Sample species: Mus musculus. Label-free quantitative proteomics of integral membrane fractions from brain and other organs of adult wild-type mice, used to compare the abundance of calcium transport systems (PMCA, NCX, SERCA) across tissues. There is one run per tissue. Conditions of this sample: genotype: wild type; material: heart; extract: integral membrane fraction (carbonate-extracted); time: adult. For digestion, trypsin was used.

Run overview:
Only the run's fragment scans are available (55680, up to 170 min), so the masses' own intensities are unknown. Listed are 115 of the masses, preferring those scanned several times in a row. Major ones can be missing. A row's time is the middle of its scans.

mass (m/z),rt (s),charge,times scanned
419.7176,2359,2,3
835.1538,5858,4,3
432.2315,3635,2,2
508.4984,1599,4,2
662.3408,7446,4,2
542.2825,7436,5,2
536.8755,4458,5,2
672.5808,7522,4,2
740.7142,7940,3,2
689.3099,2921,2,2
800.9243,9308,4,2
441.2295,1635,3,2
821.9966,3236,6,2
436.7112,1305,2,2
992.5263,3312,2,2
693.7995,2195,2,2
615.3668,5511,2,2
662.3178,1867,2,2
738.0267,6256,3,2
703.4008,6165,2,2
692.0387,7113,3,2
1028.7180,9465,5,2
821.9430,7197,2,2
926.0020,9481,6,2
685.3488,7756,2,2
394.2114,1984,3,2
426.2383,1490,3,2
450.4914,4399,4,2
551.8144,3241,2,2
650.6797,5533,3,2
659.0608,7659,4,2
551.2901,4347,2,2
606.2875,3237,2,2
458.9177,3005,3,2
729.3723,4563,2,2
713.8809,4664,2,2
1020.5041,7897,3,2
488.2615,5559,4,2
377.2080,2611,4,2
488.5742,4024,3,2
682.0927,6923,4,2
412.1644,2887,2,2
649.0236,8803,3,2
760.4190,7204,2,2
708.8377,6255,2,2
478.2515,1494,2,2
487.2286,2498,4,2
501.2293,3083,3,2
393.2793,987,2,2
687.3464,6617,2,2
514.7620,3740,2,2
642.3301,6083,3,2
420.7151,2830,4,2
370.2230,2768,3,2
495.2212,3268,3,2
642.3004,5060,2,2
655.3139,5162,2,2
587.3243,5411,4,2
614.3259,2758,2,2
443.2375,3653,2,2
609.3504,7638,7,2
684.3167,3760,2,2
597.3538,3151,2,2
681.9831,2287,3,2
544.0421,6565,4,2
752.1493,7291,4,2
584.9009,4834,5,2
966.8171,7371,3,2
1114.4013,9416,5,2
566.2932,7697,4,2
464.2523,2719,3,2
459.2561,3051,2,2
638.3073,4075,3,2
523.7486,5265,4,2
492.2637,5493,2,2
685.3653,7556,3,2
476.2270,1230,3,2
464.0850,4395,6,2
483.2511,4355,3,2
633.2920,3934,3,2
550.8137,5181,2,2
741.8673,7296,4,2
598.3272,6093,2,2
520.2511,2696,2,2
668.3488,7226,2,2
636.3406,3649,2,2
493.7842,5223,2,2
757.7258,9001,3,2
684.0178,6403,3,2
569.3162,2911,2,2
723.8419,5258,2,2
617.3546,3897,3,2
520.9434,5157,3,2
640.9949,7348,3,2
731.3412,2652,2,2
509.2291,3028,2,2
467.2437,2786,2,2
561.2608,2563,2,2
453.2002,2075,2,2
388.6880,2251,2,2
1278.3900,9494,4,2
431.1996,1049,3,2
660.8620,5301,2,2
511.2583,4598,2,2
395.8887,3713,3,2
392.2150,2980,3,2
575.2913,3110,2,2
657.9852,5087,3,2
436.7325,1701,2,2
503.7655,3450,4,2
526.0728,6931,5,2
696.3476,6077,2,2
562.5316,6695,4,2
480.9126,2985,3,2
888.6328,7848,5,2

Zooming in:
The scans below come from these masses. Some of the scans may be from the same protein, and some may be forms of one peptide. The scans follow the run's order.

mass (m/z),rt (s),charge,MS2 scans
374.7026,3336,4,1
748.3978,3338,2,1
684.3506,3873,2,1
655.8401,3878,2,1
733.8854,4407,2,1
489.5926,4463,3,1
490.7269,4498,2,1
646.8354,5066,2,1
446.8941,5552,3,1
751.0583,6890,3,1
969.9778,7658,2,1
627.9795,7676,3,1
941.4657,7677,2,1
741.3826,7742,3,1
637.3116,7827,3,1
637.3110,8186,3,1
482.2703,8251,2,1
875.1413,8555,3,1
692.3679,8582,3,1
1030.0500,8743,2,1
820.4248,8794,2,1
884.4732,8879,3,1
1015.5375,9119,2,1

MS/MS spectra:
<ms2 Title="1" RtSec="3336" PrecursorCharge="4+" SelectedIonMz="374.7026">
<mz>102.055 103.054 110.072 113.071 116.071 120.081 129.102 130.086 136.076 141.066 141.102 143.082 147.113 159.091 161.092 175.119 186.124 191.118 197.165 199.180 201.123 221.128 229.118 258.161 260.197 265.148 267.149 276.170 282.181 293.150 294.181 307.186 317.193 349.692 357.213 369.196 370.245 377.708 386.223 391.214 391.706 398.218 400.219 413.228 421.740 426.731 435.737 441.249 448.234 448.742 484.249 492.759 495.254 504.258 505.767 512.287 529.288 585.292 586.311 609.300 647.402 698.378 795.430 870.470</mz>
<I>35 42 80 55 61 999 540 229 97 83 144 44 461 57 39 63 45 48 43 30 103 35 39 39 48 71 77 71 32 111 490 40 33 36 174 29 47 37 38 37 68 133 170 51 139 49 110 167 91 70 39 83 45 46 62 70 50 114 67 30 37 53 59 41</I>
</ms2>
Best hit: [+57.0215]-KIAKDEGANAFFK
Chance of being right: 40%
Runners-up: K[+57.0215]IAKDEGANAFFK (30%); other (30%)
Source protein: ADP/ATP translocase 1 (Slc25a4, P48962), if the peptide is right
Peaks accounted for, taking the likeliest candidate:
m/z 120.081: F immonium
m/z 129.102: y(1)-H2O
m/z 294.181: y(2)
m/z 147.113: y(1)
m/z 130.086: y(1)-NH3
m/z 400.219: b(7)²⁺
m/z 441.249: y(3)
m/z 141.102: b(2)-H2O²⁺
m/z 435.737: b(8)²⁺
m/z 492.759: b(9)²⁺
m/z 267.149: b(7)³⁺
m/z 276.170: y(2)-H2O
m/z 512.287: y(4)
m/z 391.706: b(7)-NH3²⁺
m/z 426.731: b(8)-H2O²⁺
m/z 370.245: b(3)
m/z 186.124: b(1)
m/z 870.470: b(8)
m/z 307.186: b(5)²⁺
m/z 484.249: b(9)-NH3²⁺
m/z 391.214: b(7)-H2O²⁺
m/z 221.128: y(3)²⁺
m/z 102.055: E immonium
m/z 282.181: b(2)-NH3
m/z 609.300: y(5)-NH3

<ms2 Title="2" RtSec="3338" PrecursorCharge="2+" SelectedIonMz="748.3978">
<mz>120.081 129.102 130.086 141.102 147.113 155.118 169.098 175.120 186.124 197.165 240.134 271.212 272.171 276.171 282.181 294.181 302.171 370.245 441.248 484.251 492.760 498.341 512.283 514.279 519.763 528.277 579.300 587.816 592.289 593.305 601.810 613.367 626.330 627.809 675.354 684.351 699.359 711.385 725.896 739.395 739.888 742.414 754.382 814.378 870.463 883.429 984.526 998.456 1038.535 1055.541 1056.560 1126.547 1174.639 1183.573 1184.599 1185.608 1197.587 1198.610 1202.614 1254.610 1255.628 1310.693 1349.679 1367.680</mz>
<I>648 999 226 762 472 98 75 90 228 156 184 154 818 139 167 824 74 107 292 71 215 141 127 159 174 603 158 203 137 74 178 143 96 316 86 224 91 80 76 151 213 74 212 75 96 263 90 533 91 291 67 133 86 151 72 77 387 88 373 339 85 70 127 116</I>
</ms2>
Best hit: KIAK[+57.0215]DEGANAFFK
Chance of being right: 50%
Runners-up: K[+57.0215]IAKDEGANAFFK (15%); other (35%)
Source protein: ADP/ATP translocase 1 (Slc25a4, P48962), if the peptide is right
Peaks accounted for, taking the likeliest candidate:
m/z 129.102: y(1)-H2O
m/z 294.181: y(2)
m/z 120.081: F immonium
m/z 528.277: b(10)²⁺
m/z 998.456: y(9)
m/z 147.113: y(1)
m/z 1202.614: b(11)
m/z 1254.610: y(11)
m/z 627.809: y(11)²⁺
m/z 441.248: y(3)
m/z 1055.541: b(10)
m/z 883.429: y(8)
m/z 130.086: y(1)-NH3
m/z 684.351: y(12)²⁺
m/z 492.760: b(9)²⁺
m/z 739.888: prec-NH3²⁺
m/z 754.382: y(7)
m/z 601.810: b(11)²⁺
m/z 519.763: b(10)-NH3²⁺
m/z 1183.573: y(10)
m/z 739.395: prec-H2O²⁺
m/z 613.367: b(5)
m/z 498.341: b(4)
m/z 276.171: y(2)-H2O
m/z 592.289: y(10)²⁺
m/z 512.283: y(4)
m/z 1349.679: b(12)
m/z 1367.680: y(12)
m/z 370.245: internal-IAK[+57.0215]
m/z 626.330: y(5)
m/z 870.463: b(8)
m/z 1185.608: b(11)-H2O 13C
m/z 593.305: b(11)-NH3²⁺
m/z 742.414: b(6)
m/z 1184.599: b(11)-H2O
m/z 484.251: b(9)-NH3²⁺

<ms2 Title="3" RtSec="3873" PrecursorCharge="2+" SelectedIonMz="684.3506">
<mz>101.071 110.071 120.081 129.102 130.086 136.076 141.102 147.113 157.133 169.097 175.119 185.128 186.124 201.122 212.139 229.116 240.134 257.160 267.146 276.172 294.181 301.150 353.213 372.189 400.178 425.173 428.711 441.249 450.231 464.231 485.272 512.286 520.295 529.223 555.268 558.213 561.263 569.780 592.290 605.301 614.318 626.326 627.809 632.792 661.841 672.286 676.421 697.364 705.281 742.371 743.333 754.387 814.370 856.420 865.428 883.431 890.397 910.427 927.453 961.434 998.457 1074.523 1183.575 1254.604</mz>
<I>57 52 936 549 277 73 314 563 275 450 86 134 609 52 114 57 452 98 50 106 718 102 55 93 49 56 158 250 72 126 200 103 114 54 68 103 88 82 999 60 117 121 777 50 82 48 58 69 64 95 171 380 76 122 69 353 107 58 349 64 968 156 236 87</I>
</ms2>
Best hit: IAK[+57.0215]DEGANAFFK
Chance of being right: 90%
Source protein: ADP/ATP translocase 1 (Slc25a4, P48962)
Peaks accounted for:
m/z 592.290: y(10)²⁺
m/z 998.457: y(9)
m/z 120.081: F immonium
m/z 627.809: y(11)²⁺
m/z 294.181: y(2)
m/z 147.113: y(1)
m/z 129.102: y(1)-H2O
m/z 754.387: y(7)
m/z 883.431: y(8)
m/z 927.453: b(9)
m/z 130.086: y(1)-NH3
m/z 157.133: a(2)
m/z 441.249: y(3)
m/z 1183.575: y(10)
m/z 485.272: b(4)
m/z 428.711: b(8)²⁺
m/z 1074.523: b(10)
m/z 185.128: b(2)
m/z 464.231: b(9)²⁺
m/z 856.420: b(8)
m/z 626.326: y(5)
m/z 614.318: b(5)
m/z 276.172: y(2)-H2O
m/z 512.286: y(4)
m/z 301.150: internal-K[+57.0215]D
m/z 257.160: internal-AK[+57.0215]
m/z 742.371: b(7)
m/z 372.189: internal-AK[+57.0215]D
m/z 1254.604: y(11)
m/z 697.364: y(6)
m/z 910.427: b(9)-NH3

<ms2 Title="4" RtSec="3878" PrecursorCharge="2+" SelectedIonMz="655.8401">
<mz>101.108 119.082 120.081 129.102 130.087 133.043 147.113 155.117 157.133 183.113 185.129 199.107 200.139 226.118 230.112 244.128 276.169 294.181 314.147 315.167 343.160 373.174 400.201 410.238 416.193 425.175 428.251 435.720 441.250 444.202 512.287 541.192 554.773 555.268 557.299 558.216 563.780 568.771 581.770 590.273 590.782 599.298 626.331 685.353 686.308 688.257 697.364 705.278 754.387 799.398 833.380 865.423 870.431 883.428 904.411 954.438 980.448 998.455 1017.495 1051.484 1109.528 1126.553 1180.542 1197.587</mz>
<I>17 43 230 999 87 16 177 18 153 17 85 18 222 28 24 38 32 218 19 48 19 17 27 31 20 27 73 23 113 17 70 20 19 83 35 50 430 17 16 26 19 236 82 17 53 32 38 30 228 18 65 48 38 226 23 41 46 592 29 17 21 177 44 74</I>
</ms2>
Against scan 3, the neutral mass is about 57.02 Da lighter. The peaks in common include that scan's y(2), y(3), y(4), y(5), y(6), y(7), y(8) and y(9). Shifted by that mass, divided by the ion's charge: that scan's b(4) to 428.251, b(5) to 557.299, b(7) to 685.353, b(8) to 799.398, b(8)²⁺ to 400.201.
Best hit: IAKDEGANAFFK
Chance of being right: 99%
Source protein: ADP/ATP translocase 1 (Slc25a4, P48962)
Peaks accounted for:
m/z 129.102: y(1)-H2O
m/z 998.455: y(9)
m/z 563.780: y(10)²⁺
m/z 599.298: y(11)²⁺
m/z 120.081: F immonium
m/z 754.387: y(7)
m/z 883.428: y(8)
m/z 200.139: internal-AK
m/z 294.181: y(2)
m/z 147.113: y(1)
m/z 1126.553: y(10)
m/z 157.133: a(2)
m/z 441.250: y(3)
m/z 130.087: y(1)-NH3
m/z 185.129: b(2)
m/z 555.268: y(10)-NH3²⁺
m/z 626.331: y(5)
m/z 1197.587: y(11)
m/z 428.251: b(4)
m/z 512.287: y(4)
m/z 315.167: internal-AKD
m/z 865.423: y(8)-H2O
m/z 980.448: y(9)-H2O
m/z 697.364: y(6)
m/z 244.128: internal-KD
m/z 870.431: b(9)
m/z 557.299: b(5)
m/z 276.169: y(2)-H2O
m/z 410.238: b(4)-H2O
m/z 1017.495: b(10)
m/z 400.201: b(8)²⁺
m/z 435.720: b(9)²⁺
m/z 1109.528: y(10)-NH3
m/z 554.773: y(10)-H2O²⁺
m/z 314.147: internal-GANA
m/z 590.782: y(11)-NH3²⁺
m/z 799.398: b(8)
m/z 101.108: K immonium
m/z 685.353: b(7)
m/z 373.174: internal-KDE

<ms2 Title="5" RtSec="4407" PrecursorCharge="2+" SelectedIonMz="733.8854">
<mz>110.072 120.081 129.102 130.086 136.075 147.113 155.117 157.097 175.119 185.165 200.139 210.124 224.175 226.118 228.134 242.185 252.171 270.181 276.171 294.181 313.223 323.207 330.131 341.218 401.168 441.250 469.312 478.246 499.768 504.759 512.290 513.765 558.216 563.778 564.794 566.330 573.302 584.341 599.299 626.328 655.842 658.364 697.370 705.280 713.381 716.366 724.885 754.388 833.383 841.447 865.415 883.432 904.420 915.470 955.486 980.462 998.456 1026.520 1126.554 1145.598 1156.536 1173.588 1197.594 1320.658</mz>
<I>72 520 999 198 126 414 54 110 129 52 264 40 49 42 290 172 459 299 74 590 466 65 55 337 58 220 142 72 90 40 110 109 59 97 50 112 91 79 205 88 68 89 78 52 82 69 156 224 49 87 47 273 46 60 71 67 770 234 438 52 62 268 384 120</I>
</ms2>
Relative to scan 3, the neutral mass is about 99.07 Da heavier. Shared peaks include scan 3's y(2), y(3), y(4), y(5), y(6), y(7), y(8) and y(9). Shifted by that mass, divided by the ion's charge: scan 3's b(4) to 584.341 (b(5) here), b(5) to 713.381 (b(6) here), b(7) to 841.447 (b(8) here), b(8) to 955.486 (b(9) here), b(8)²⁺ to 478.246 (b(9)²⁺ here).
Best hit: [+27.9949]-KIAKDEGANAFFK
Chance of being right: 85%
Runners-up: other (15%)
Source protein: ADP/ATP translocase 1 (Slc25a4, P48962)
Peaks accounted for:
m/z 129.102: a(1)
m/z 998.456: y(9)
m/z 294.181: y(2)
m/z 120.081: F immonium
m/z 313.223: a(3)
m/z 252.171: b(2)-H2O
m/z 1126.554: y(10)
m/z 147.113: y(1)
m/z 1197.594: y(11)
m/z 341.218: b(3)
m/z 270.181: b(2)
m/z 883.432: y(8)
m/z 1173.588: b(11)
m/z 200.139: internal-AK
m/z 1026.520: b(10)
m/z 754.388: y(7)
m/z 441.250: y(3)
m/z 599.299: y(11)²⁺
m/z 130.086: y(1)-NH3
m/z 242.185: a(2)
m/z 724.885: prec-H2O²⁺
m/z 469.312: b(4)
m/z 1320.658: b(12)
m/z 566.330: b(5)-H2O
m/z 157.097: b(1)
m/z 512.290: y(4)
m/z 513.765: b(10)²⁺
m/z 563.778: y(10)²⁺
m/z 626.328: y(5)
m/z 841.447: b(8)
m/z 713.381: b(6)
m/z 584.341: b(5)
m/z 697.370: y(6)
m/z 276.171: y(2)-H2O
m/z 478.246: b(9)²⁺
m/z 955.486: b(9)
m/z 655.842: y(12)²⁺
m/z 323.207: b(3)-H2O
m/z 1145.598: a(11)
m/z 865.415: y(8)-H2O
m/z 504.759: b(10)-H2O²⁺

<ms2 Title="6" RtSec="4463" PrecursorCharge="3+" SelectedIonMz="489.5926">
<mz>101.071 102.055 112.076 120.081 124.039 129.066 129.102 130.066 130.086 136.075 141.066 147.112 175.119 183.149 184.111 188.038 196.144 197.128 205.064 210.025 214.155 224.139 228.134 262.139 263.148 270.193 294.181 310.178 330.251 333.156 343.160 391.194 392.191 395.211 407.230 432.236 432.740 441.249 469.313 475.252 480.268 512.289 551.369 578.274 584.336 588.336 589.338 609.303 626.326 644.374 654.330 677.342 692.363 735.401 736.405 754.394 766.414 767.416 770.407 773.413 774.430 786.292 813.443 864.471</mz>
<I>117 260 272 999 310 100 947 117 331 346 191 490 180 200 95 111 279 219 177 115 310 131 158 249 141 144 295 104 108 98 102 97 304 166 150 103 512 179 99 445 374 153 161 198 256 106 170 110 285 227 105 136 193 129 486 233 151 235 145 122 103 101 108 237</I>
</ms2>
Same neutral mass as scan 5, at another charge. A modification may sit on another residue here, which would move the fragments between the two sites. Shared peaks include scan 5's b(4), b(5), y(1), y(2), y(3), y(4), y(5) and y(7).
Best hit: KIAK[+27.9949]DEGANAFFK
Chance of being right: 65%
Runners-up: K[+27.9949]IAKDEGANAFFK (15%); [+27.9949]-KIAKDEGANAFFK (10%)
Source protein: ADP/ATP translocase 1 (Slc25a4, P48962)
Peaks accounted for, taking the likeliest candidate:
m/z 120.081: F immonium
m/z 129.102: y(1)-H2O
m/z 147.112: y(1)
m/z 130.086: y(1)-NH3
m/z 294.181: y(2)
m/z 626.326: y(5)
m/z 102.055: E immonium
m/z 584.336: b(5)
m/z 754.394: y(7)
m/z 441.249: y(3)
m/z 512.289: y(4)
m/z 770.407: b(7)
m/z 609.303: y(5)-NH3
m/z 343.160: internal-AK[+27.9949]D
m/z 469.313: b(4)
m/z 333.156: internal-NAF

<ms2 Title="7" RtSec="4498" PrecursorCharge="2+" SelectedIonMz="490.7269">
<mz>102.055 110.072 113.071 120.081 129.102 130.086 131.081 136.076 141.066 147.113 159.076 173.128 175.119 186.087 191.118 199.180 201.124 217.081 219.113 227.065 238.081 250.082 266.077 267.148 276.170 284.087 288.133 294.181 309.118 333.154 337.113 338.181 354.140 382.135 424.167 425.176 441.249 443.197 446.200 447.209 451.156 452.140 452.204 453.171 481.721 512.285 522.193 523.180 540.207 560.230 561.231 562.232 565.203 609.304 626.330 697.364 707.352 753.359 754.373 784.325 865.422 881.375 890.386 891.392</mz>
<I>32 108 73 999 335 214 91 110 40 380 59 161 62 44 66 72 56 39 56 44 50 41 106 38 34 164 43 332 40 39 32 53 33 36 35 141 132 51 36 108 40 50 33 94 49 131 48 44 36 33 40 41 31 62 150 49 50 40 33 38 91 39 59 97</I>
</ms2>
Against scan 4, the neutral mass is about 330.23 Da lighter. The peaks in common include scan 4's y(1), y(2), y(3), y(4), y(5) and y(6). Moved by the same mass: that scan's b(5) to 227.065 (b(2) here), b(9) to 540.207 (b(6) here).
Best hit: D[-18.0106]EGANAFFK
Chance of being right: 65%
Runners-up: DE[-18.0106]GANAFFK (25%)
Source protein: ADP/ATP translocase 1 (Slc25a4, P48962)
Peaks accounted for, taking the likeliest candidate:
m/z 120.081: F immonium
m/z 147.113: y(1)
m/z 129.102: y(1)-H2O
m/z 294.181: y(2)
m/z 130.086: y(1)-NH3
m/z 284.087: b(3)
m/z 626.330: y(5)
m/z 441.249: y(3)
m/z 512.285: y(4)
m/z 266.077: b(3)-H2O
m/z 865.422: y(8)-H2O
m/z 191.118: internal-AF-CO
m/z 609.304: y(5)-NH3
m/z 219.113: internal-AF
m/z 452.140: b(5)-NH3
m/z 481.721: prec-H2O²⁺
m/z 697.364: y(6)
m/z 522.193: b(6)-H2O
m/z 227.065: b(2)
m/z 186.087: internal-AN
m/z 523.180: b(6)-NH3
m/z 451.156: b(5)-H2O
m/z 333.154: internal-NAF
m/z 540.207: b(6)
m/z 276.170: y(2)-H2O
m/z 102.055: E immonium
m/z 337.113: b(4)-H2O

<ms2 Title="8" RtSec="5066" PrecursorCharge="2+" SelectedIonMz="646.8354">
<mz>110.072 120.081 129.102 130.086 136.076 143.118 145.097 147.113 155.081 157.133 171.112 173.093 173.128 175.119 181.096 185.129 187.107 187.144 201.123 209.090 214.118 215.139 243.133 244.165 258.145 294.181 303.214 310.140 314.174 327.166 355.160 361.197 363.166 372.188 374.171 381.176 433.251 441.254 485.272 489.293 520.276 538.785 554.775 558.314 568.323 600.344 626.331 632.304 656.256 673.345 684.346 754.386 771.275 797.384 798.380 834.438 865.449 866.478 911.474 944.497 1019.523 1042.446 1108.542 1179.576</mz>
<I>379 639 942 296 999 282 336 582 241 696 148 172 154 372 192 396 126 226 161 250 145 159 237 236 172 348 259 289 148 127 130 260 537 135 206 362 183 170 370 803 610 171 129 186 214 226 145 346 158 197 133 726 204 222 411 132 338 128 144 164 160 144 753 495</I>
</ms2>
Relative to scan 4, the neutral mass is about 18.01 Da lighter. Shared peaks include that scan's b(2), y(1), y(2), y(3), y(5) and y(7). Shifted by that mass, divided by the ion's charge: scan 4's y(10) to 1108.542, y(10)²⁺ to 554.775, y(11) to 1179.576.
Best hit: IAKD[-18.0106]EGANAFFK
Chance of being right: 70%
Runners-up: IAKDE[-18.0106]GANAFFK (20%); other (10%)
Source protein: ADP/ATP translocase 1 (Slc25a4, P48962)
Peaks accounted for, taking the likeliest candidate:
m/z 129.102: y(1)-H2O
m/z 1108.542: y(10)
m/z 754.386: y(7)
m/z 157.133: a(2)
m/z 120.081: F immonium
m/z 147.113: y(1)
m/z 1179.576: y(11)
m/z 185.129: b(2)
m/z 294.181: y(2)
m/z 130.086: y(1)-NH3
m/z 441.254: y(3)
m/z 626.331: y(5)
m/z 355.160: internal-KD[-18.0106]E
m/z 554.775: y(10)²⁺

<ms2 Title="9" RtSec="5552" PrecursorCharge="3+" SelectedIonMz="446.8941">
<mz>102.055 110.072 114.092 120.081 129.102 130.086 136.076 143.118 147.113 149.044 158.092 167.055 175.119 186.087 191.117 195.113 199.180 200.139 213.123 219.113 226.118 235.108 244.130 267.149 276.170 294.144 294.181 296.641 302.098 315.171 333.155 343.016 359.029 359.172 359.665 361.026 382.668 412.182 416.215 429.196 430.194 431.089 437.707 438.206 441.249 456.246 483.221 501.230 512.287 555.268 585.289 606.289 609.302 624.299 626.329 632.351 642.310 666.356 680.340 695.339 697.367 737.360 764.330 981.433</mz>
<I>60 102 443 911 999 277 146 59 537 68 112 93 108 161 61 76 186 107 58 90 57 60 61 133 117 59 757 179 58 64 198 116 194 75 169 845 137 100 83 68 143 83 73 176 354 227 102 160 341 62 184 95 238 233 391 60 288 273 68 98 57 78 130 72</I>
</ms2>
Compared with scan 4, this peptide measures about 27.99 Da heavier. The peaks in common include scan 4's y(1), y(2), y(3), y(4), y(5) and y(6). Moved by the same mass: scan 4's b(2) to 213.123, b(4) to 456.246, b(5) to 585.289.
Best hit: [+27.9949]-IAKDEGANAFFK
Chance of being right: 85%
Runners-up: other (15%)
Source protein: ADP/ATP translocase 1 (Slc25a4, P48962)
Peaks accounted for:
m/z 129.102: y(1)-H2O
m/z 120.081: F immonium
m/z 294.181: y(2)
m/z 147.113: y(1)
m/z 114.092: a(1)
m/z 626.329: y(5)
m/z 441.249: y(3)
m/z 512.287: y(4)
m/z 642.310: b(6)
m/z 130.086: y(1)-NH3
m/z 609.302: y(5)-NH3
m/z 624.299: b(6)-H2O
m/z 456.246: b(4)
m/z 333.155: internal-NAF
m/z 585.289: b(5)
m/z 186.087: internal-AN
m/z 430.194: internal-KDEG
m/z 276.170: y(2)-H2O
m/z 158.092: internal-AN-CO
m/z 200.139: internal-AK
m/z 695.339: b(7)-H2O
m/z 219.113: internal-AF
m/z 737.360: y(7)-NH3
m/z 195.113: b(2)-H2O
m/z 981.433: y(9)-NH3
m/z 680.340: y(6)-NH3
m/z 555.268: y(10)-NH3²⁺
m/z 244.130: internal-KD
m/z 191.117: internal-AF-CO
m/z 102.055: E immonium
m/z 302.098: internal-DEG
m/z 213.123: b(2)
m/z 697.367: y(6)

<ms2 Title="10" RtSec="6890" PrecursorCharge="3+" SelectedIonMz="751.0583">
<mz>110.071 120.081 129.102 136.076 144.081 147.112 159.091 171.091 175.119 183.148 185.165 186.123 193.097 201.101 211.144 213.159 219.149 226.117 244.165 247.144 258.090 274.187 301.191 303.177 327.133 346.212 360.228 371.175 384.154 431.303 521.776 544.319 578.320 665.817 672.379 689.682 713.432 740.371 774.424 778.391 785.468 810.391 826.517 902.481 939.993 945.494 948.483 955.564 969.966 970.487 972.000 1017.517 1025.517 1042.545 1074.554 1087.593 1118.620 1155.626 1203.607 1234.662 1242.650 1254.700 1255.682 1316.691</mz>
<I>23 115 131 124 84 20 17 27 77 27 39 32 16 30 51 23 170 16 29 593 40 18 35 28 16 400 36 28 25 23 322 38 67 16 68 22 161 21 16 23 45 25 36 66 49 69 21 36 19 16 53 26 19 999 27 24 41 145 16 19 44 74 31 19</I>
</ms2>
Best hit: IAKDEGANAFFK[+57.0215]GAWSNVLR
Chance of being right: 40%
Runners-up: other (60%)
Source protein: ADP/ATP translocase 1 (Slc25a4, P48962), if the peptide is right
Peaks accounted for:
m/z 120.081: F immonium
m/z 175.119: y(1)
m/z 902.481: y(8)
m/z 1087.593: y(9)
m/z 689.682: y(18)³⁺
m/z 1234.662: y(10)
m/z 1025.517: y(18)-NH3²⁺
m/z 969.966: y(17)²⁺
m/z 159.091: W immonium
m/z 774.424: y(6)

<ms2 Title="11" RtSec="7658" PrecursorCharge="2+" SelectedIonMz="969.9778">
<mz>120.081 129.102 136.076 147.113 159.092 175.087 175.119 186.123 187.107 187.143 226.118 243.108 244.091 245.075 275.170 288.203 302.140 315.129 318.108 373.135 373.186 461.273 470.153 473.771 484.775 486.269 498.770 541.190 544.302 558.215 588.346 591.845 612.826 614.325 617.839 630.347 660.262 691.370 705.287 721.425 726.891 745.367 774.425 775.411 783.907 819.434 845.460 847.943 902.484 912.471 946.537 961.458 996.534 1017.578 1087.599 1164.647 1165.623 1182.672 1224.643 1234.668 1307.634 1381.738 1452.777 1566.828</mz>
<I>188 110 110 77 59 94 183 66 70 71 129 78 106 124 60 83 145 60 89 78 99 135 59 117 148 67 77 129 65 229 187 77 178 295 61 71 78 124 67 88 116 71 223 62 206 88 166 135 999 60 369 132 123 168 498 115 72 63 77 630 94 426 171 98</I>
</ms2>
Best hit: DEGANAFFK[+57.0215]GAWSNVLR
Chance of being right: 90%
Source protein: ADP/ATP translocase 1 (Slc25a4, P48962)
Peaks accounted for:
m/z 902.484: y(8)
m/z 1234.668: y(10)
m/z 1087.599: y(9)
m/z 1381.738: y(11)
m/z 558.215: b(6)
m/z 774.425: y(6)
m/z 783.907: y(13)²⁺
m/z 120.081: F immonium
m/z 588.346: y(5)
m/z 175.119: y(1)
m/z 1452.777: y(12)
m/z 845.460: y(7)
m/z 847.943: y(15)²⁺
m/z 961.458: prec-NH3²⁺
m/z 541.190: b(6)-NH3
m/z 691.370: y(11)²⁺
m/z 245.075: b(2)
m/z 726.891: y(12)²⁺
m/z 1566.828: y(13)
m/z 819.434: y(14)²⁺
m/z 288.203: y(2)
m/z 243.108: internal-GAN
m/z 373.135: b(4)
m/z 705.287: b(7)
m/z 544.302: y(9)²⁺
m/z 617.839: y(10)²⁺
m/z 912.471: y(16)²⁺
m/z 470.153: b(5)-NH3
m/z 159.092: W immonium

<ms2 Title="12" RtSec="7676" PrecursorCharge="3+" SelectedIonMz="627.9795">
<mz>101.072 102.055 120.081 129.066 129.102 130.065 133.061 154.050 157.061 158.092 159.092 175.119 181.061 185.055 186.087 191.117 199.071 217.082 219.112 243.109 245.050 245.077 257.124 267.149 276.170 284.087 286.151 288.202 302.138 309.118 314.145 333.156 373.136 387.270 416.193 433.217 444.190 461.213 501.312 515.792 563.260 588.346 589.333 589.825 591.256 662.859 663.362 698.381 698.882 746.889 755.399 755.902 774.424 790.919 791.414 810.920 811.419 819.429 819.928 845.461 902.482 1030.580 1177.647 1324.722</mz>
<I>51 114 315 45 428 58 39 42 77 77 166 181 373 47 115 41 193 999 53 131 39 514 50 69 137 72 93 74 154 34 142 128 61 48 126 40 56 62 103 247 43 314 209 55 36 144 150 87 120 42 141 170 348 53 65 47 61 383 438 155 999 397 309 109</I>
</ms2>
Relative to scan 11, the neutral mass is about 57.02 Da lighter. Recurring here: that scan's b(2), b(4), y(1), y(2), y(5), y(6), y(7) and y(8). Moved by the same mass, divided by the ion's charge: scan 11's y(9) to 1030.580, y(9)²⁺ to 515.792, y(10) to 1177.647, y(11) to 1324.722, y(11)²⁺ to 662.859.
Best hit: DEGANAFFKGAWSNVLR
Chance of being right: 99%
Source protein: ADP/ATP translocase 1 (Slc25a4, P48962)
Peaks accounted for:
m/z 217.082: a(2)
m/z 902.482: y(8)
m/z 245.077: b(2)
m/z 819.928: y(15)²⁺ 13C
m/z 1030.580: y(9)
m/z 819.429: y(15)²⁺
m/z 774.424: y(6)
m/z 120.081: F immonium
m/z 588.346: y(5)
m/z 1177.647: y(10)
m/z 515.792: y(9)²⁺
m/z 175.119: y(1)
m/z 755.902: y(13)²⁺ 13C
m/z 159.092: W immonium
m/z 845.461: y(7)
m/z 663.362: y(11)²⁺ 13C
m/z 662.859: y(11)²⁺
m/z 314.145: internal-GANA
m/z 755.399: y(13)²⁺
m/z 276.170: internal-FK
m/z 243.109: internal-GAN
m/z 333.156: internal-NAF
m/z 698.882: y(12)²⁺ 13C
m/z 186.087: internal-AN
m/z 102.055: E immonium
m/z 1324.722: y(11)
m/z 501.312: y(4)
m/z 698.381: y(12)²⁺
m/z 158.092: y(1)-NH3
m/z 288.202: y(2)
m/z 284.087: b(3)-H2O
m/z 791.414: y(14)²⁺ 13C
m/z 373.136: b(4)
m/z 811.419: y(15)-NH3²⁺ 13C
m/z 790.919: y(14)²⁺
m/z 219.112: internal-AF
m/z 101.072: internal-GA-CO
m/z 257.124: internal-ANA
m/z 387.270: y(3)
m/z 810.920: y(15)-NH3²⁺
m/z 129.066: internal-GA
m/z 746.889: y(13)-NH3²⁺
m/z 191.117: internal-AF-CO

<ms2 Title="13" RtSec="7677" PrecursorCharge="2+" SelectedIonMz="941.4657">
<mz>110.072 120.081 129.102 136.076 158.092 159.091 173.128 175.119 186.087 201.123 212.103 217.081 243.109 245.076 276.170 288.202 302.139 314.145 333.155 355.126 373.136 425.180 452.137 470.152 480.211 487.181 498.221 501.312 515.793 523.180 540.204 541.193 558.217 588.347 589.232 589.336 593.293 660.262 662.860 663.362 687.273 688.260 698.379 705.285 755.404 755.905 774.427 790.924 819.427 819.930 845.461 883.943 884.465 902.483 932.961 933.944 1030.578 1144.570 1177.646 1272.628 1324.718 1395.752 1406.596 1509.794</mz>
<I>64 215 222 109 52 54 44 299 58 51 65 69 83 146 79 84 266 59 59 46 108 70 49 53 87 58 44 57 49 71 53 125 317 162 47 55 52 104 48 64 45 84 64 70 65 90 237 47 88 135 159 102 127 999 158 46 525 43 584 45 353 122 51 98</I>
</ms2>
Same neutral mass as scan 12, at another charge and at about the same time. The peaks in common include that scan's y(9)²⁺, y(10), y(11), y(11)²⁺, y(12)²⁺, y(13)²⁺, y(14)²⁺ and y(15)²⁺.
Best hit: DEGANAFFKGAWSNVLR
Chance of being right: 99%
Source protein: ADP/ATP translocase 1 (Slc25a4, P48962)
Peaks accounted for:
m/z 902.483: y(8)
m/z 1177.646: y(10)
m/z 1030.578: y(9)
m/z 1324.718: y(11)
m/z 558.217: b(6)
m/z 175.119: y(1)
m/z 774.427: y(6)
m/z 120.081: F immonium
m/z 588.347: y(5)
m/z 845.461: y(7)
m/z 932.961: prec-NH3²⁺
m/z 245.076: b(2)
m/z 819.930: y(15)²⁺ 13C
m/z 884.465: y(8)-H2O
m/z 541.193: b(6)-NH3
m/z 1395.752: y(12)
m/z 373.136: b(4)
m/z 883.943: y(16)²⁺
m/z 1509.794: y(13)
m/z 755.905: y(13)²⁺ 13C
m/z 819.427: y(15)²⁺
m/z 688.260: b(7)-NH3
m/z 288.202: y(2)
m/z 243.109: internal-GAN
m/z 276.170: internal-FK
m/z 705.285: b(7)
m/z 217.081: a(2)
m/z 755.404: y(13)²⁺
m/z 663.362: y(11)²⁺ 13C
m/z 698.379: y(12)²⁺
m/z 333.155: internal-NAF
m/z 314.145: internal-GANA
m/z 186.087: internal-AN
m/z 487.181: b(5)
m/z 501.312: y(4)
m/z 159.091: W immonium
m/z 540.204: b(6)-H2O
m/z 470.152: b(5)-NH3
m/z 158.092: y(1)-NH3
m/z 515.793: y(9)²⁺
m/z 662.860: y(11)²⁺
m/z 790.924: y(14)²⁺
m/z 355.126: b(4)-H2O
m/z 687.273: b(7)-H2O

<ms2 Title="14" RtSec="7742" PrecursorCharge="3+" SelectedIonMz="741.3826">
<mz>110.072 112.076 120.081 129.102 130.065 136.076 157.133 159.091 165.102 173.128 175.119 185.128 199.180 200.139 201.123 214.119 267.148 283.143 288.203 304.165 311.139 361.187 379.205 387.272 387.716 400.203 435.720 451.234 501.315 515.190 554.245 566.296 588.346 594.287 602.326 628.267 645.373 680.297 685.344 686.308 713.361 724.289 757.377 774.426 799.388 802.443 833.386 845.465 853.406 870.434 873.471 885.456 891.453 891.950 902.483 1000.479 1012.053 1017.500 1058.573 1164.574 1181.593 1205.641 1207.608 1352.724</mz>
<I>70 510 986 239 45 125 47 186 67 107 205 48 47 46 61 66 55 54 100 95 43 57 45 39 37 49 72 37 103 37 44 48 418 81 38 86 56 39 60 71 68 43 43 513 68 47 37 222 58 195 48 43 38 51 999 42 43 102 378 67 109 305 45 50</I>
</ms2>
Relative to scan 11, this peptide measures about 283.18 Da heavier. The peaks in common include scan 11's y(1), y(2), y(5), y(6), y(7) and y(8).
Best hit: IAKDEGANAFFK[+27.9949]GAWSNVLR
Chance of being right: 90%
Source protein: ADP/ATP translocase 1 (Slc25a4, P48962)
Peaks accounted for:
m/z 902.483: y(8)
m/z 120.081: F immonium
m/z 774.426: y(6)
m/z 588.346: y(5)
m/z 1058.573: y(9)
m/z 1205.641: y(10)
m/z 845.465: y(7)
m/z 175.119: y(1)
m/z 870.434: b(9)
m/z 159.091: W immonium
m/z 501.315: y(4)
m/z 1017.500: b(10)
m/z 288.203: y(2)
m/z 304.165: internal-FK[+27.9949]
m/z 435.720: b(9)²⁺
m/z 799.388: b(8)
m/z 1164.574: b(11)
m/z 214.119: internal-K[+27.9949]G
m/z 853.406: b(9)-NH3
m/z 361.187: internal-FK[+27.9949]G
m/z 400.203: b(8)²⁺
m/z 185.128: b(2)
m/z 157.133: a(2)
m/z 200.139: internal-AK
m/z 379.205: y(6)-NH3²⁺
m/z 885.456: y(8)-NH3
m/z 1000.479: b(10)-NH3
m/z 387.272: y(3)
m/z 451.234: internal-FFK[+27.9949]
m/z 387.716: y(6)²⁺

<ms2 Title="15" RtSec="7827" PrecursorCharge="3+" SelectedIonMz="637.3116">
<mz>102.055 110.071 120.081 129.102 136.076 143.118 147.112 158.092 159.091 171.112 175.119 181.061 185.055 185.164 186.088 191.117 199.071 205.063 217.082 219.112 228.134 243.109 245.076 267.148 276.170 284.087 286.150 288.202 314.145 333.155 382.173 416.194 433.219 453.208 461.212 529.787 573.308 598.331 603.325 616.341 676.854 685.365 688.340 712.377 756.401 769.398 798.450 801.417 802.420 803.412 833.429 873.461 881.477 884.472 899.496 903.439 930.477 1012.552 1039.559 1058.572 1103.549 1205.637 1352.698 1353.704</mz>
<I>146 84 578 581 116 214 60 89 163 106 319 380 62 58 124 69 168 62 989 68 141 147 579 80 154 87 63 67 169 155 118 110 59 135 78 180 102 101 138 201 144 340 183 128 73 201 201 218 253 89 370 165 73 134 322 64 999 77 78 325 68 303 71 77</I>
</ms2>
Relative to scan 13, the neutral mass is about 28.00 Da heavier. The peaks in common include that scan's b(2), y(1) and y(2). Shifted by that mass: scan 13's y(5) to 616.341, y(6) to 802.420, y(7) to 873.461, y(8) to 930.477, y(9) to 1058.572.
Best hit: DEGANAFFKGAWS[+27.9949]NVLR
Chance of being right: 85%
Runners-up: other (15%)
Source protein: ADP/ATP translocase 1 (Slc25a4, P48962)
Peaks accounted for:
m/z 930.477: y(8)
m/z 217.082: a(2)
m/z 245.076: b(2)
m/z 120.081: F immonium
m/z 833.429: y(15)²⁺
m/z 1058.572: y(9)
m/z 175.119: y(1)
m/z 1205.637: y(10)
m/z 802.420: y(6)
m/z 769.398: y(13)²⁺
m/z 616.341: y(5)
m/z 529.787: y(9)²⁺
m/z 314.145: internal-GANA
m/z 873.461: y(7)
m/z 159.091: W immonium
m/z 333.155: internal-NAF
m/z 276.170: internal-FK
m/z 243.109: internal-GAN
m/z 102.055: E immonium
m/z 676.854: y(11)²⁺
m/z 603.325: y(10)²⁺
m/z 712.377: y(12)²⁺
m/z 186.088: internal-AN
m/z 598.331: y(5)-H2O
m/z 158.092: y(1)-NH3
m/z 284.087: b(3)-H2O
m/z 1353.704: y(11) 13C
m/z 1352.698: y(11)
m/z 191.117: internal-AF-CO
m/z 219.112: internal-AF
m/z 288.202: y(2)

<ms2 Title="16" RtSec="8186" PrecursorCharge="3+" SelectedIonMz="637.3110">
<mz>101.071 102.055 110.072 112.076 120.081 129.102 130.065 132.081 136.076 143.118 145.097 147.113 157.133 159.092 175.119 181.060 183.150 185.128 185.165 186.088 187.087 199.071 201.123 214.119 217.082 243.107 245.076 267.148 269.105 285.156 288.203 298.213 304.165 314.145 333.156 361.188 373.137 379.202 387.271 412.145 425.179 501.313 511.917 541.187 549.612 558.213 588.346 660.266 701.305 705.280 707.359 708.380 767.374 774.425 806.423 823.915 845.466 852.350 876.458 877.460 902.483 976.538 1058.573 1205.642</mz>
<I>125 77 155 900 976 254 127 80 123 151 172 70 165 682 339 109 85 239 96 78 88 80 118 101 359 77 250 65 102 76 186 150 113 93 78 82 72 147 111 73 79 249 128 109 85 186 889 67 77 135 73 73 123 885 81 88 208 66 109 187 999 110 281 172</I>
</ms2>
Same precursor as scan 15, but 6 min later. A modification may sit on another residue here, which would move the fragments between the two sites. Shared peaks include that scan's b(2), y(1), y(2), y(9) and y(10).
Best hit: DEGANAFFK[+27.9949]GAWSNVLR
Chance of being right: 90%
Source protein: ADP/ATP translocase 1 (Slc25a4, P48962)
Peaks accounted for:
m/z 902.483: y(8)
m/z 120.081: F immonium
m/z 588.346: y(5)
m/z 774.425: y(6)
m/z 159.092: W immonium
m/z 217.082: a(2)
m/z 175.119: y(1)
m/z 1058.573: y(9)
m/z 245.076: b(2)
m/z 501.313: y(4)
m/z 845.466: y(7)
m/z 288.203: y(2)
m/z 558.213: b(6)
m/z 1205.642: y(10)
m/z 379.202: y(6)-NH3²⁺
m/z 705.280: b(7)
m/z 304.165: internal-FK[+27.9949]
m/z 387.271: y(3)
m/z 541.187: b(6)-NH3
m/z 214.119: internal-K[+27.9949]G
m/z 314.145: internal-GANA
m/z 361.188: internal-FK[+27.9949]G
m/z 186.088: internal-AN
m/z 333.156: internal-NAF
m/z 102.055: E immonium
m/z 243.107: internal-GAN
m/z 285.156: internal-K[+27.9949]GA
m/z 373.137: b(4)
m/z 852.350: b(8)

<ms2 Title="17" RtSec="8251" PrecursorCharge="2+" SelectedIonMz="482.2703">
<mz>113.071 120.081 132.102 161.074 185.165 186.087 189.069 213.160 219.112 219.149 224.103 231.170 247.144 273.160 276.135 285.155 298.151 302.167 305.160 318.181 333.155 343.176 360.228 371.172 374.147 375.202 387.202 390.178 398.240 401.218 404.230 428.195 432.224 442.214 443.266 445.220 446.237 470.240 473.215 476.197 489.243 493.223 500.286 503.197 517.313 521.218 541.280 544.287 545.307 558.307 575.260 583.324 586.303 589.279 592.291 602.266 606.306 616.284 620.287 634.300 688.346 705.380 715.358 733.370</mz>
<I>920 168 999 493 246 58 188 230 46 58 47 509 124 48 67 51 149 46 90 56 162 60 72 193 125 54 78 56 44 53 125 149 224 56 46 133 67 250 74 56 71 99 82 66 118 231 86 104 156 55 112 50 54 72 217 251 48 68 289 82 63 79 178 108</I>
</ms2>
Best hit: GMGGAFVLVL
Chance of being right: 99%
Source protein: ADP/ATP translocase 1 (Slc25a4, P48962) (or a close relative)
Peaks accounted for:
m/z 132.102: y(1)
m/z 231.170: y(2)
m/z 161.074: a(2)
m/z 620.287: b(7)
m/z 521.218: b(6)
m/z 213.160: y(2)-H2O
m/z 592.291: a(7)
m/z 189.069: b(2)
m/z 715.358: b(8)-H2O
m/z 120.081: F immonium
m/z 333.155: internal-GGAF
m/z 374.147: b(5)
m/z 733.370: b(8)
m/z 493.223: a(6)
m/z 705.380: a(8)
m/z 360.228: internal-FVL
m/z 276.135: internal-GAF
m/z 186.087: internal-GGA
m/z 318.181: internal-AFV
m/z 375.202: internal-GAFV

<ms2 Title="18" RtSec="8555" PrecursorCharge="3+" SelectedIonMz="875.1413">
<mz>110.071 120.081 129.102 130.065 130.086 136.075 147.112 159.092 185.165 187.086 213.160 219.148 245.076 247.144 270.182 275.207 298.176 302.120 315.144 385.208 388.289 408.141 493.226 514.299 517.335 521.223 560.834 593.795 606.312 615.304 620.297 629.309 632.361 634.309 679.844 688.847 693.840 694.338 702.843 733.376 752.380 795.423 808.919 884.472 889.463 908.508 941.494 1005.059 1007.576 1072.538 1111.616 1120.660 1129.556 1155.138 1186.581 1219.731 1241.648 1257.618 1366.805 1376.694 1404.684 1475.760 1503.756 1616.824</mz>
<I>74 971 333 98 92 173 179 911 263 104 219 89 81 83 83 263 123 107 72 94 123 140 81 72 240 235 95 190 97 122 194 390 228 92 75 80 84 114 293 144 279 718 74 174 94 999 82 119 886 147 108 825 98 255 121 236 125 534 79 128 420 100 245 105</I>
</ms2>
Best hit: GAWSNVLRGMGGAFVLVLYDEIKK
Chance of being right: 99%
Source protein: ADP/ATP translocase 1 (Slc25a4, P48962) (or a close relative)
Peaks accounted for:
m/z 908.508: y(7)
m/z 120.081: F immonium
m/z 159.092: W immonium
m/z 1007.576: y(8)
m/z 1120.660: y(9)
m/z 795.423: y(6)
m/z 1257.618: b(13)
m/z 1404.684: b(14)
m/z 629.309: b(13)²⁺
m/z 129.102: y(1)-H2O
m/z 702.843: b(14)²⁺
m/z 752.380: b(15)²⁺
m/z 185.165: internal-VL-CO
m/z 275.207: y(2)
m/z 1155.138: y(21)²⁺
m/z 1503.756: b(15)
m/z 517.335: y(4)
m/z 1219.731: y(10)
m/z 521.223: internal-LYDE
m/z 632.361: y(5)
m/z 213.160: internal-VL
m/z 620.297: b(13)-H2O²⁺
m/z 593.795: b(12)²⁺
m/z 147.112: y(1)
m/z 884.472: b(8)
m/z 136.075: Y immonium
m/z 1072.538: b(10)
m/z 408.141: internal-YDE
m/z 1376.694: a(14)
m/z 388.289: y(3)
m/z 1186.581: b(12)
m/z 1005.059: y(18)²⁺
m/z 694.338: b(14)-NH3²⁺
m/z 1111.616: y(20)²⁺
m/z 1616.824: b(16)
m/z 1475.760: a(15)
m/z 1129.556: b(11)
m/z 560.834: y(9)²⁺
m/z 130.086: y(1)-NH3
m/z 219.148: internal-FV-CO
m/z 693.840: b(14)-H2O²⁺
m/z 247.144: internal-FV
m/z 941.494: b(9)
m/z 245.076: internal-DE
m/z 1366.805: y(11)
m/z 808.919: b(16)²⁺
m/z 315.144: b(3)

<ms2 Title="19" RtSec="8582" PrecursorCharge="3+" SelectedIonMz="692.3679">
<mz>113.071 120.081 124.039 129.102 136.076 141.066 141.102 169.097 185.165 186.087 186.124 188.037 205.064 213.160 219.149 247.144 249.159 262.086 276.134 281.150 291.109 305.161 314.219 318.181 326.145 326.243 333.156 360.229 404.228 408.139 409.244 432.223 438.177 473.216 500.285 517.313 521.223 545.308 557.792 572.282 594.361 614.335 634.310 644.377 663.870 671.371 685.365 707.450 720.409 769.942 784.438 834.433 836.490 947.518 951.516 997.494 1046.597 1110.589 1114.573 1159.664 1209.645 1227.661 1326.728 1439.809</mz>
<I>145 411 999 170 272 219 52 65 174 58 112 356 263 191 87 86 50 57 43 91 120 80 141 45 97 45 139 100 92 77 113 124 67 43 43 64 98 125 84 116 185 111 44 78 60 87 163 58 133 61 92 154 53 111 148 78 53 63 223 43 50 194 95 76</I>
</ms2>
Best hit: GM[+15.9949]GGAFVLVLYDEIK[+57.0215]KYV
Chance of being right: 85%
Runners-up: other (15%)
Source protein: ADP/ATP translocase 1 (Slc25a4, P48962)
Peaks accounted for:
m/z 120.081: F immonium
m/z 136.076: Y immonium
m/z 205.064: b(2)
m/z 1114.573: y(8)
m/z 141.066: b(2)-CH4SO
m/z 1227.661: y(9)
m/z 594.361: y(4)
m/z 685.365: b(8)-CH4SO
m/z 951.516: y(7)
m/z 333.156: internal-GGAF
m/z 720.409: y(11)²⁺
m/z 572.282: b(7)-CH4SO
m/z 409.244: y(3)
m/z 614.335: y(9)²⁺
m/z 360.229: internal-FVL
m/z 521.223: internal-LYDE
m/z 326.145: b(5)-CH4SO
m/z 1326.728: y(10)
m/z 784.438: b(9)-CH4SO
m/z 281.150: y(2)
m/z 557.792: y(8)²⁺
m/z 408.139: internal-YDE
m/z 1439.809: y(11)
m/z 769.942: y(12)²⁺
m/z 663.870: y(10)²⁺
m/z 707.450: y(5)
m/z 186.087: internal-GGA
m/z 262.086: b(3)
m/z 836.490: y(6)
m/z 1209.645: y(9)-H2O
m/z 326.243: internal-LVL
m/z 318.181: internal-AFV
m/z 473.216: b(6)-CH4SO
m/z 276.134: internal-GAF

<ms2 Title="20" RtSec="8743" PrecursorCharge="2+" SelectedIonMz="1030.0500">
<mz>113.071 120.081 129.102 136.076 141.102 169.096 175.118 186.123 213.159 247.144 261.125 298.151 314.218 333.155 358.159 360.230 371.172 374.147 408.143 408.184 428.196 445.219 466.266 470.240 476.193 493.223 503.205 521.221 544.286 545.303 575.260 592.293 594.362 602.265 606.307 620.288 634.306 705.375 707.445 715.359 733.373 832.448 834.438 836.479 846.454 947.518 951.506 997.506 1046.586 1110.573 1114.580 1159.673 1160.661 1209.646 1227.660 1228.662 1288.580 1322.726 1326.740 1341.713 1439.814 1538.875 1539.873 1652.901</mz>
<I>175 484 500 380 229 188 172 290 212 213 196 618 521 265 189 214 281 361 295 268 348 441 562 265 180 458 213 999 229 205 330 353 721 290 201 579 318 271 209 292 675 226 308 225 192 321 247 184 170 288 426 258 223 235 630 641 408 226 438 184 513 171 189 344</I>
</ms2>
Against scan 19, the neutral mass is about 16.00 Da lighter. Shared peaks include scan 19's y(4), y(5), y(6), y(7), y(8), y(9), y(10) and y(11).
Best hit: GMGGAFVLVLYDEIKK[+57.0215]YV
Chance of being right: 70%
Runners-up: other (30%)
Source protein: ADP/ATP translocase 1 (Slc25a4, P48962), if the peptide is right
Peaks accounted for:
m/z 521.221: b(6)
m/z 594.362: y(4)
m/z 733.373: b(8)
m/z 1228.662: y(9) 13C
m/z 1227.660: y(9)
m/z 620.288: b(7)
m/z 466.266: y(3)
m/z 314.218: internal-KK[+57.0215]
m/z 1439.814: y(11)
m/z 120.081: F immonium
m/z 493.223: a(6)
m/z 1326.740: y(10)
m/z 1114.580: y(8)
m/z 136.076: Y immonium
m/z 374.147: b(5)
m/z 592.293: a(7)
m/z 408.143: internal-YDE
m/z 715.359: b(8)-H2O
m/z 602.265: b(7)-H2O
m/z 705.375: a(8)
m/z 333.155: internal-GGAF
m/z 951.506: y(7)
m/z 1209.646: y(9)-H2O
m/z 832.448: b(9)
m/z 836.479: y(6)
m/z 360.230: internal-FVL
m/z 247.144: internal-FV
m/z 503.205: b(6)-H2O
m/z 213.159: internal-VL
m/z 707.445: y(5)
m/z 358.159: internal-DEI
m/z 1539.873: y(12) 13C
m/z 1538.875: y(12)

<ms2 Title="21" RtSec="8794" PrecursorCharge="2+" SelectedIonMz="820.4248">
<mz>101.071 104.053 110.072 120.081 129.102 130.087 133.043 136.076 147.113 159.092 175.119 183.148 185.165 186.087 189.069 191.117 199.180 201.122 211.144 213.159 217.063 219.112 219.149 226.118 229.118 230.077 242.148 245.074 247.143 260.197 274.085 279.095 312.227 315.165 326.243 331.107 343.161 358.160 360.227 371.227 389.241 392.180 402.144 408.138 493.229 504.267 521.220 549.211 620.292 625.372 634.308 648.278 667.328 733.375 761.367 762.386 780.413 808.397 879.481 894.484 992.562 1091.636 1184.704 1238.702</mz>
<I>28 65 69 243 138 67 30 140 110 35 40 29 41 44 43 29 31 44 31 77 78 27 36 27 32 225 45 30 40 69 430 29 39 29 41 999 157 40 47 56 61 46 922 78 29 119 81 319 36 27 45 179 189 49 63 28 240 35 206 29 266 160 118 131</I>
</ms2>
Best hit: [+27.9949]-GMGGAFVLVLYDEIK
Chance of being right: 90%
Source protein: ADP/ATP translocase 1 (Slc25a4, P48962) (or a close relative)
Peaks accounted for:
m/z 331.107: b(4)
m/z 402.144: b(5)
m/z 274.085: b(3)
m/z 549.211: b(6)
m/z 992.562: y(8)
m/z 120.081: F immonium
m/z 780.413: y(6)
m/z 879.481: y(7)
m/z 667.328: y(5)
m/z 648.278: b(7)
m/z 1091.636: y(9)
m/z 136.076: Y immonium
m/z 129.102: y(1)-H2O
m/z 1238.702: y(10)
m/z 504.267: y(4)
m/z 147.113: y(1)
m/z 521.220: a(6)
m/z 217.063: b(2)
m/z 408.138: internal-YDE
m/z 213.159: internal-VL
m/z 260.197: y(2)
m/z 130.087: y(1)-NH3
m/z 104.053: M immonium
m/z 761.367: b(8)
m/z 389.241: y(3)
m/z 371.227: y(3)-H2O
m/z 360.227: internal-FVL
m/z 392.180: internal-LYD
m/z 186.087: internal-GGA
m/z 189.069: a(2)
m/z 326.243: internal-LVL
m/z 185.165: internal-VL-CO
m/z 247.143: internal-FV
m/z 358.160: internal-DEI
m/z 312.227: internal-VLV
m/z 219.149: internal-FV-CO
m/z 245.074: internal-DE
m/z 279.095: internal-YD
m/z 191.117: internal-AF-CO
m/z 219.112: internal-AF

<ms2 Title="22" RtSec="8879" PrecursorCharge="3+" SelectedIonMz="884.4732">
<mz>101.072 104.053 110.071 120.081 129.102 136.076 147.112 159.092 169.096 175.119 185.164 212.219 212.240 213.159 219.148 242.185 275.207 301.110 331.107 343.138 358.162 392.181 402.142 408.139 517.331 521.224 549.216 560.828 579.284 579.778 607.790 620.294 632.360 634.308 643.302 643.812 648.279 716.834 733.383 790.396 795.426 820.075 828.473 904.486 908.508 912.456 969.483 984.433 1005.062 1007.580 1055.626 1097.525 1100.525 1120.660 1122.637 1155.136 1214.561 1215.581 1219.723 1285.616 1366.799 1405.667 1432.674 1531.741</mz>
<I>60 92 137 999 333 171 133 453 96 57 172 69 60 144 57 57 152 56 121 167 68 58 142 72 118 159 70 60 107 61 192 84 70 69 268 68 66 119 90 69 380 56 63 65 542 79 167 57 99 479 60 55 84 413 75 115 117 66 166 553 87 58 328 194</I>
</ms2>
Against scan 18, the neutral mass is about 28.00 Da heavier. Recurring here: scan 18's y(7), y(8), y(9), y(9)²⁺, y(10), y(11), y(18)²⁺ and y(21)²⁺. Shifted by that mass: that scan's b(3) to 343.138, b(8) to 912.456, b(9) to 969.483, b(10) to 1100.525, b(12) to 1214.561.
Best hit: [+27.9949]-GAWSNVLRGMGGAFVLVLYDEIKK
Chance of being right: 70%
Runners-up: other (30%)
Source protein: ADP/ATP translocase 1 (Slc25a4, P48962) (or a close relative), if the peptide is right
Peaks accounted for:
m/z 120.081: F immonium
m/z 1285.616: b(13)
m/z 908.508: y(7)
m/z 1007.580: y(8)
m/z 159.092: W immonium
m/z 1120.660: y(9)
m/z 795.426: y(6)
m/z 129.102: y(1)-H2O
m/z 1432.674: b(14)
m/z 643.302: b(13)²⁺
m/z 1531.741: b(15)
m/z 607.790: b(12)²⁺
m/z 185.164: internal-VL-CO
m/z 136.076: Y immonium
m/z 969.483: b(9)
m/z 343.138: b(3)
m/z 1219.723: y(10)
m/z 521.224: internal-LYDE
m/z 275.207: y(2)
m/z 213.159: internal-VL
m/z 147.112: y(1)
m/z 716.834: b(14)²⁺
m/z 517.331: y(4)
m/z 1214.561: b(12)
m/z 1155.136: y(21)²⁺
m/z 579.284: b(11)²⁺
m/z 1005.062: y(18)²⁺
m/z 104.053: M immonium
m/z 1366.799: y(11)
m/z 1100.525: b(10)
m/z 912.456: b(8)
m/z 408.139: internal-YDE
m/z 632.360: y(5)
m/z 634.308: b(13)-H2O²⁺
m/z 358.162: internal-DEI
m/z 560.828: y(9)²⁺
m/z 392.181: internal-LYD
m/z 242.185: internal-IK

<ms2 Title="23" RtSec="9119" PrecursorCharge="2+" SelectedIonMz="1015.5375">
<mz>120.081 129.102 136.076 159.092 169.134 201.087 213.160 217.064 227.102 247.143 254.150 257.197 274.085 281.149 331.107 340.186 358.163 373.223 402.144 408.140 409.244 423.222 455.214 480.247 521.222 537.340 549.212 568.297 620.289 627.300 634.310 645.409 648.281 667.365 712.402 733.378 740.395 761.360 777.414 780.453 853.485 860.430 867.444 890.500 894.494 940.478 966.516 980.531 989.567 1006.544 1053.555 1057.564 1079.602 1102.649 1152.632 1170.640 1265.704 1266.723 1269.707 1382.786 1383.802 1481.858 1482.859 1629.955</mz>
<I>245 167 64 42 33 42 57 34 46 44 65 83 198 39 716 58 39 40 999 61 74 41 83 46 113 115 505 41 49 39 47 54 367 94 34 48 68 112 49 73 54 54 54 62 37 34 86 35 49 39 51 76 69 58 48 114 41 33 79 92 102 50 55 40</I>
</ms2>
Against scan 21, this peptide measures about 390.23 Da heavier. Recurring here: that scan's b(2), b(3), b(4), b(5), b(6), b(7) and b(8). Shifted by that mass: that scan's y(1) to 537.340 (y(4) here), y(4) to 894.494 (y(7) here), y(5) to 1057.564 (y(8) here), y(6) to 1170.640 (y(9) here), y(7) to 1269.707 (y(10) here).
Best hit: [+27.9949]-GMGGAFVLVLYDEIKKYV
Chance of being right: 90%
Source protein: ADP/ATP translocase 1 (Slc25a4, P48962)
Peaks accounted for:
m/z 402.144: b(5)
m/z 331.107: b(4)
m/z 549.212: b(6)
m/z 648.281: b(7)
m/z 120.081: F immonium
m/z 274.085: b(3)
m/z 537.340: y(4)
m/z 1170.640: y(9)
m/z 521.222: internal-LYDE
m/z 761.360: b(8)
m/z 1382.786: y(11)
m/z 257.197: internal-KK
m/z 1269.707: y(10)
m/z 1057.564: y(8)
m/z 409.244: y(3)
m/z 136.076: Y immonium
m/z 408.140: internal-YDE
m/z 213.160: internal-VL
m/z 1482.859: y(12) 13C
m/z 860.430: b(9)
m/z 1481.858: y(12)
m/z 620.289: a(7)
m/z 1152.632: y(9)-H2O
m/z 247.143: internal-FV
m/z 358.163: internal-DEI
m/z 281.149: y(2)
m/z 894.494: y(7)
m/z 217.064: b(2)

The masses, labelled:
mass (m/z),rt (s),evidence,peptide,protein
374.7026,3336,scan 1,[+57.0215]-KIAKDEGANAFFK (only a guess),"Slc25a4, if the peptide is right"
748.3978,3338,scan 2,KIAK[+57.0215]DEGANAFFK (uncertain),"Slc25a4, if the peptide is right"
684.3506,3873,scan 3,IAK[+57.0215]DEGANAFFK,Slc25a4
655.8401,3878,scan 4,IAKDEGANAFFK,Slc25a4
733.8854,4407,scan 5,[+27.9949]-KIAKDEGANAFFK,Slc25a4
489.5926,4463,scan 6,KIAK[+27.9949]DEGANAFFK (site uncertain),Slc25a4
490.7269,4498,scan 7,D[-18.0106]EGANAFFK (site uncertain),Slc25a4
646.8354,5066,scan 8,IAKD[-18.0106]EGANAFFK (site uncertain),Slc25a4
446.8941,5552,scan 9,[+27.9949]-IAKDEGANAFFK,Slc25a4
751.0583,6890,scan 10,IAKDEGANAFFK[+57.0215]GAWSNVLR (only a guess),"Slc25a4, if the peptide is right"
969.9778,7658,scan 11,DEGANAFFK[+57.0215]GAWSNVLR,Slc25a4
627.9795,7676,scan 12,DEGANAFFKGAWSNVLR,Slc25a4
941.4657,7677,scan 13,DEGANAFFKGAWSNVLR,Slc25a4
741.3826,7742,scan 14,IAKDEGANAFFK[+27.9949]GAWSNVLR,Slc25a4
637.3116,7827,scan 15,DEGANAFFKGAWS[+27.9949]NVLR,Slc25a4
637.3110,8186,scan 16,DEGANAFFK[+27.9949]GAWSNVLR,Slc25a4
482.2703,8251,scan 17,GMGGAFVLVL,Slc25a4 (or a close relative)
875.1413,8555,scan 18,GAWSNVLRGMGGAFVLVLYDEIKK,Slc25a4 (or a close relative)
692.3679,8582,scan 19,GM[+15.9949]GGAFVLVLYDEIK[+57.0215]KYV,Slc25a4
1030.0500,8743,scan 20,GMGGAFVLVLYDEIKK[+57.0215]YV (uncertain),"Slc25a4, if the peptide is right"
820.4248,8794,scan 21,[+27.9949]-GMGGAFVLVLYDEIK,Slc25a4 (or a close relative)
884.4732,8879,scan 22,[+27.9949]-GAWSNVLRGMGGAFVLVLYDEIKK (uncertain),"Slc25a4 (or a close relative), if the peptide is right"
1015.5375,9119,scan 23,[+27.9949]-GMGGAFVLVLYDEIKKYV,Slc25a4

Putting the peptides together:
- Scans 3, 4, 5, 6, 7, 8, 9, 11, 12, 13, 14, 15, 16, 17, 18, 19, 21 and 23: 9 peptides of ADP/ATP translocase 1 (Slc25a4, P48962). These scans cover residues 260-298 of its 298 residues. 3 of the peptides could also come from a close relative. Scans 1, 2, 10, 20 and 22 may belong here too.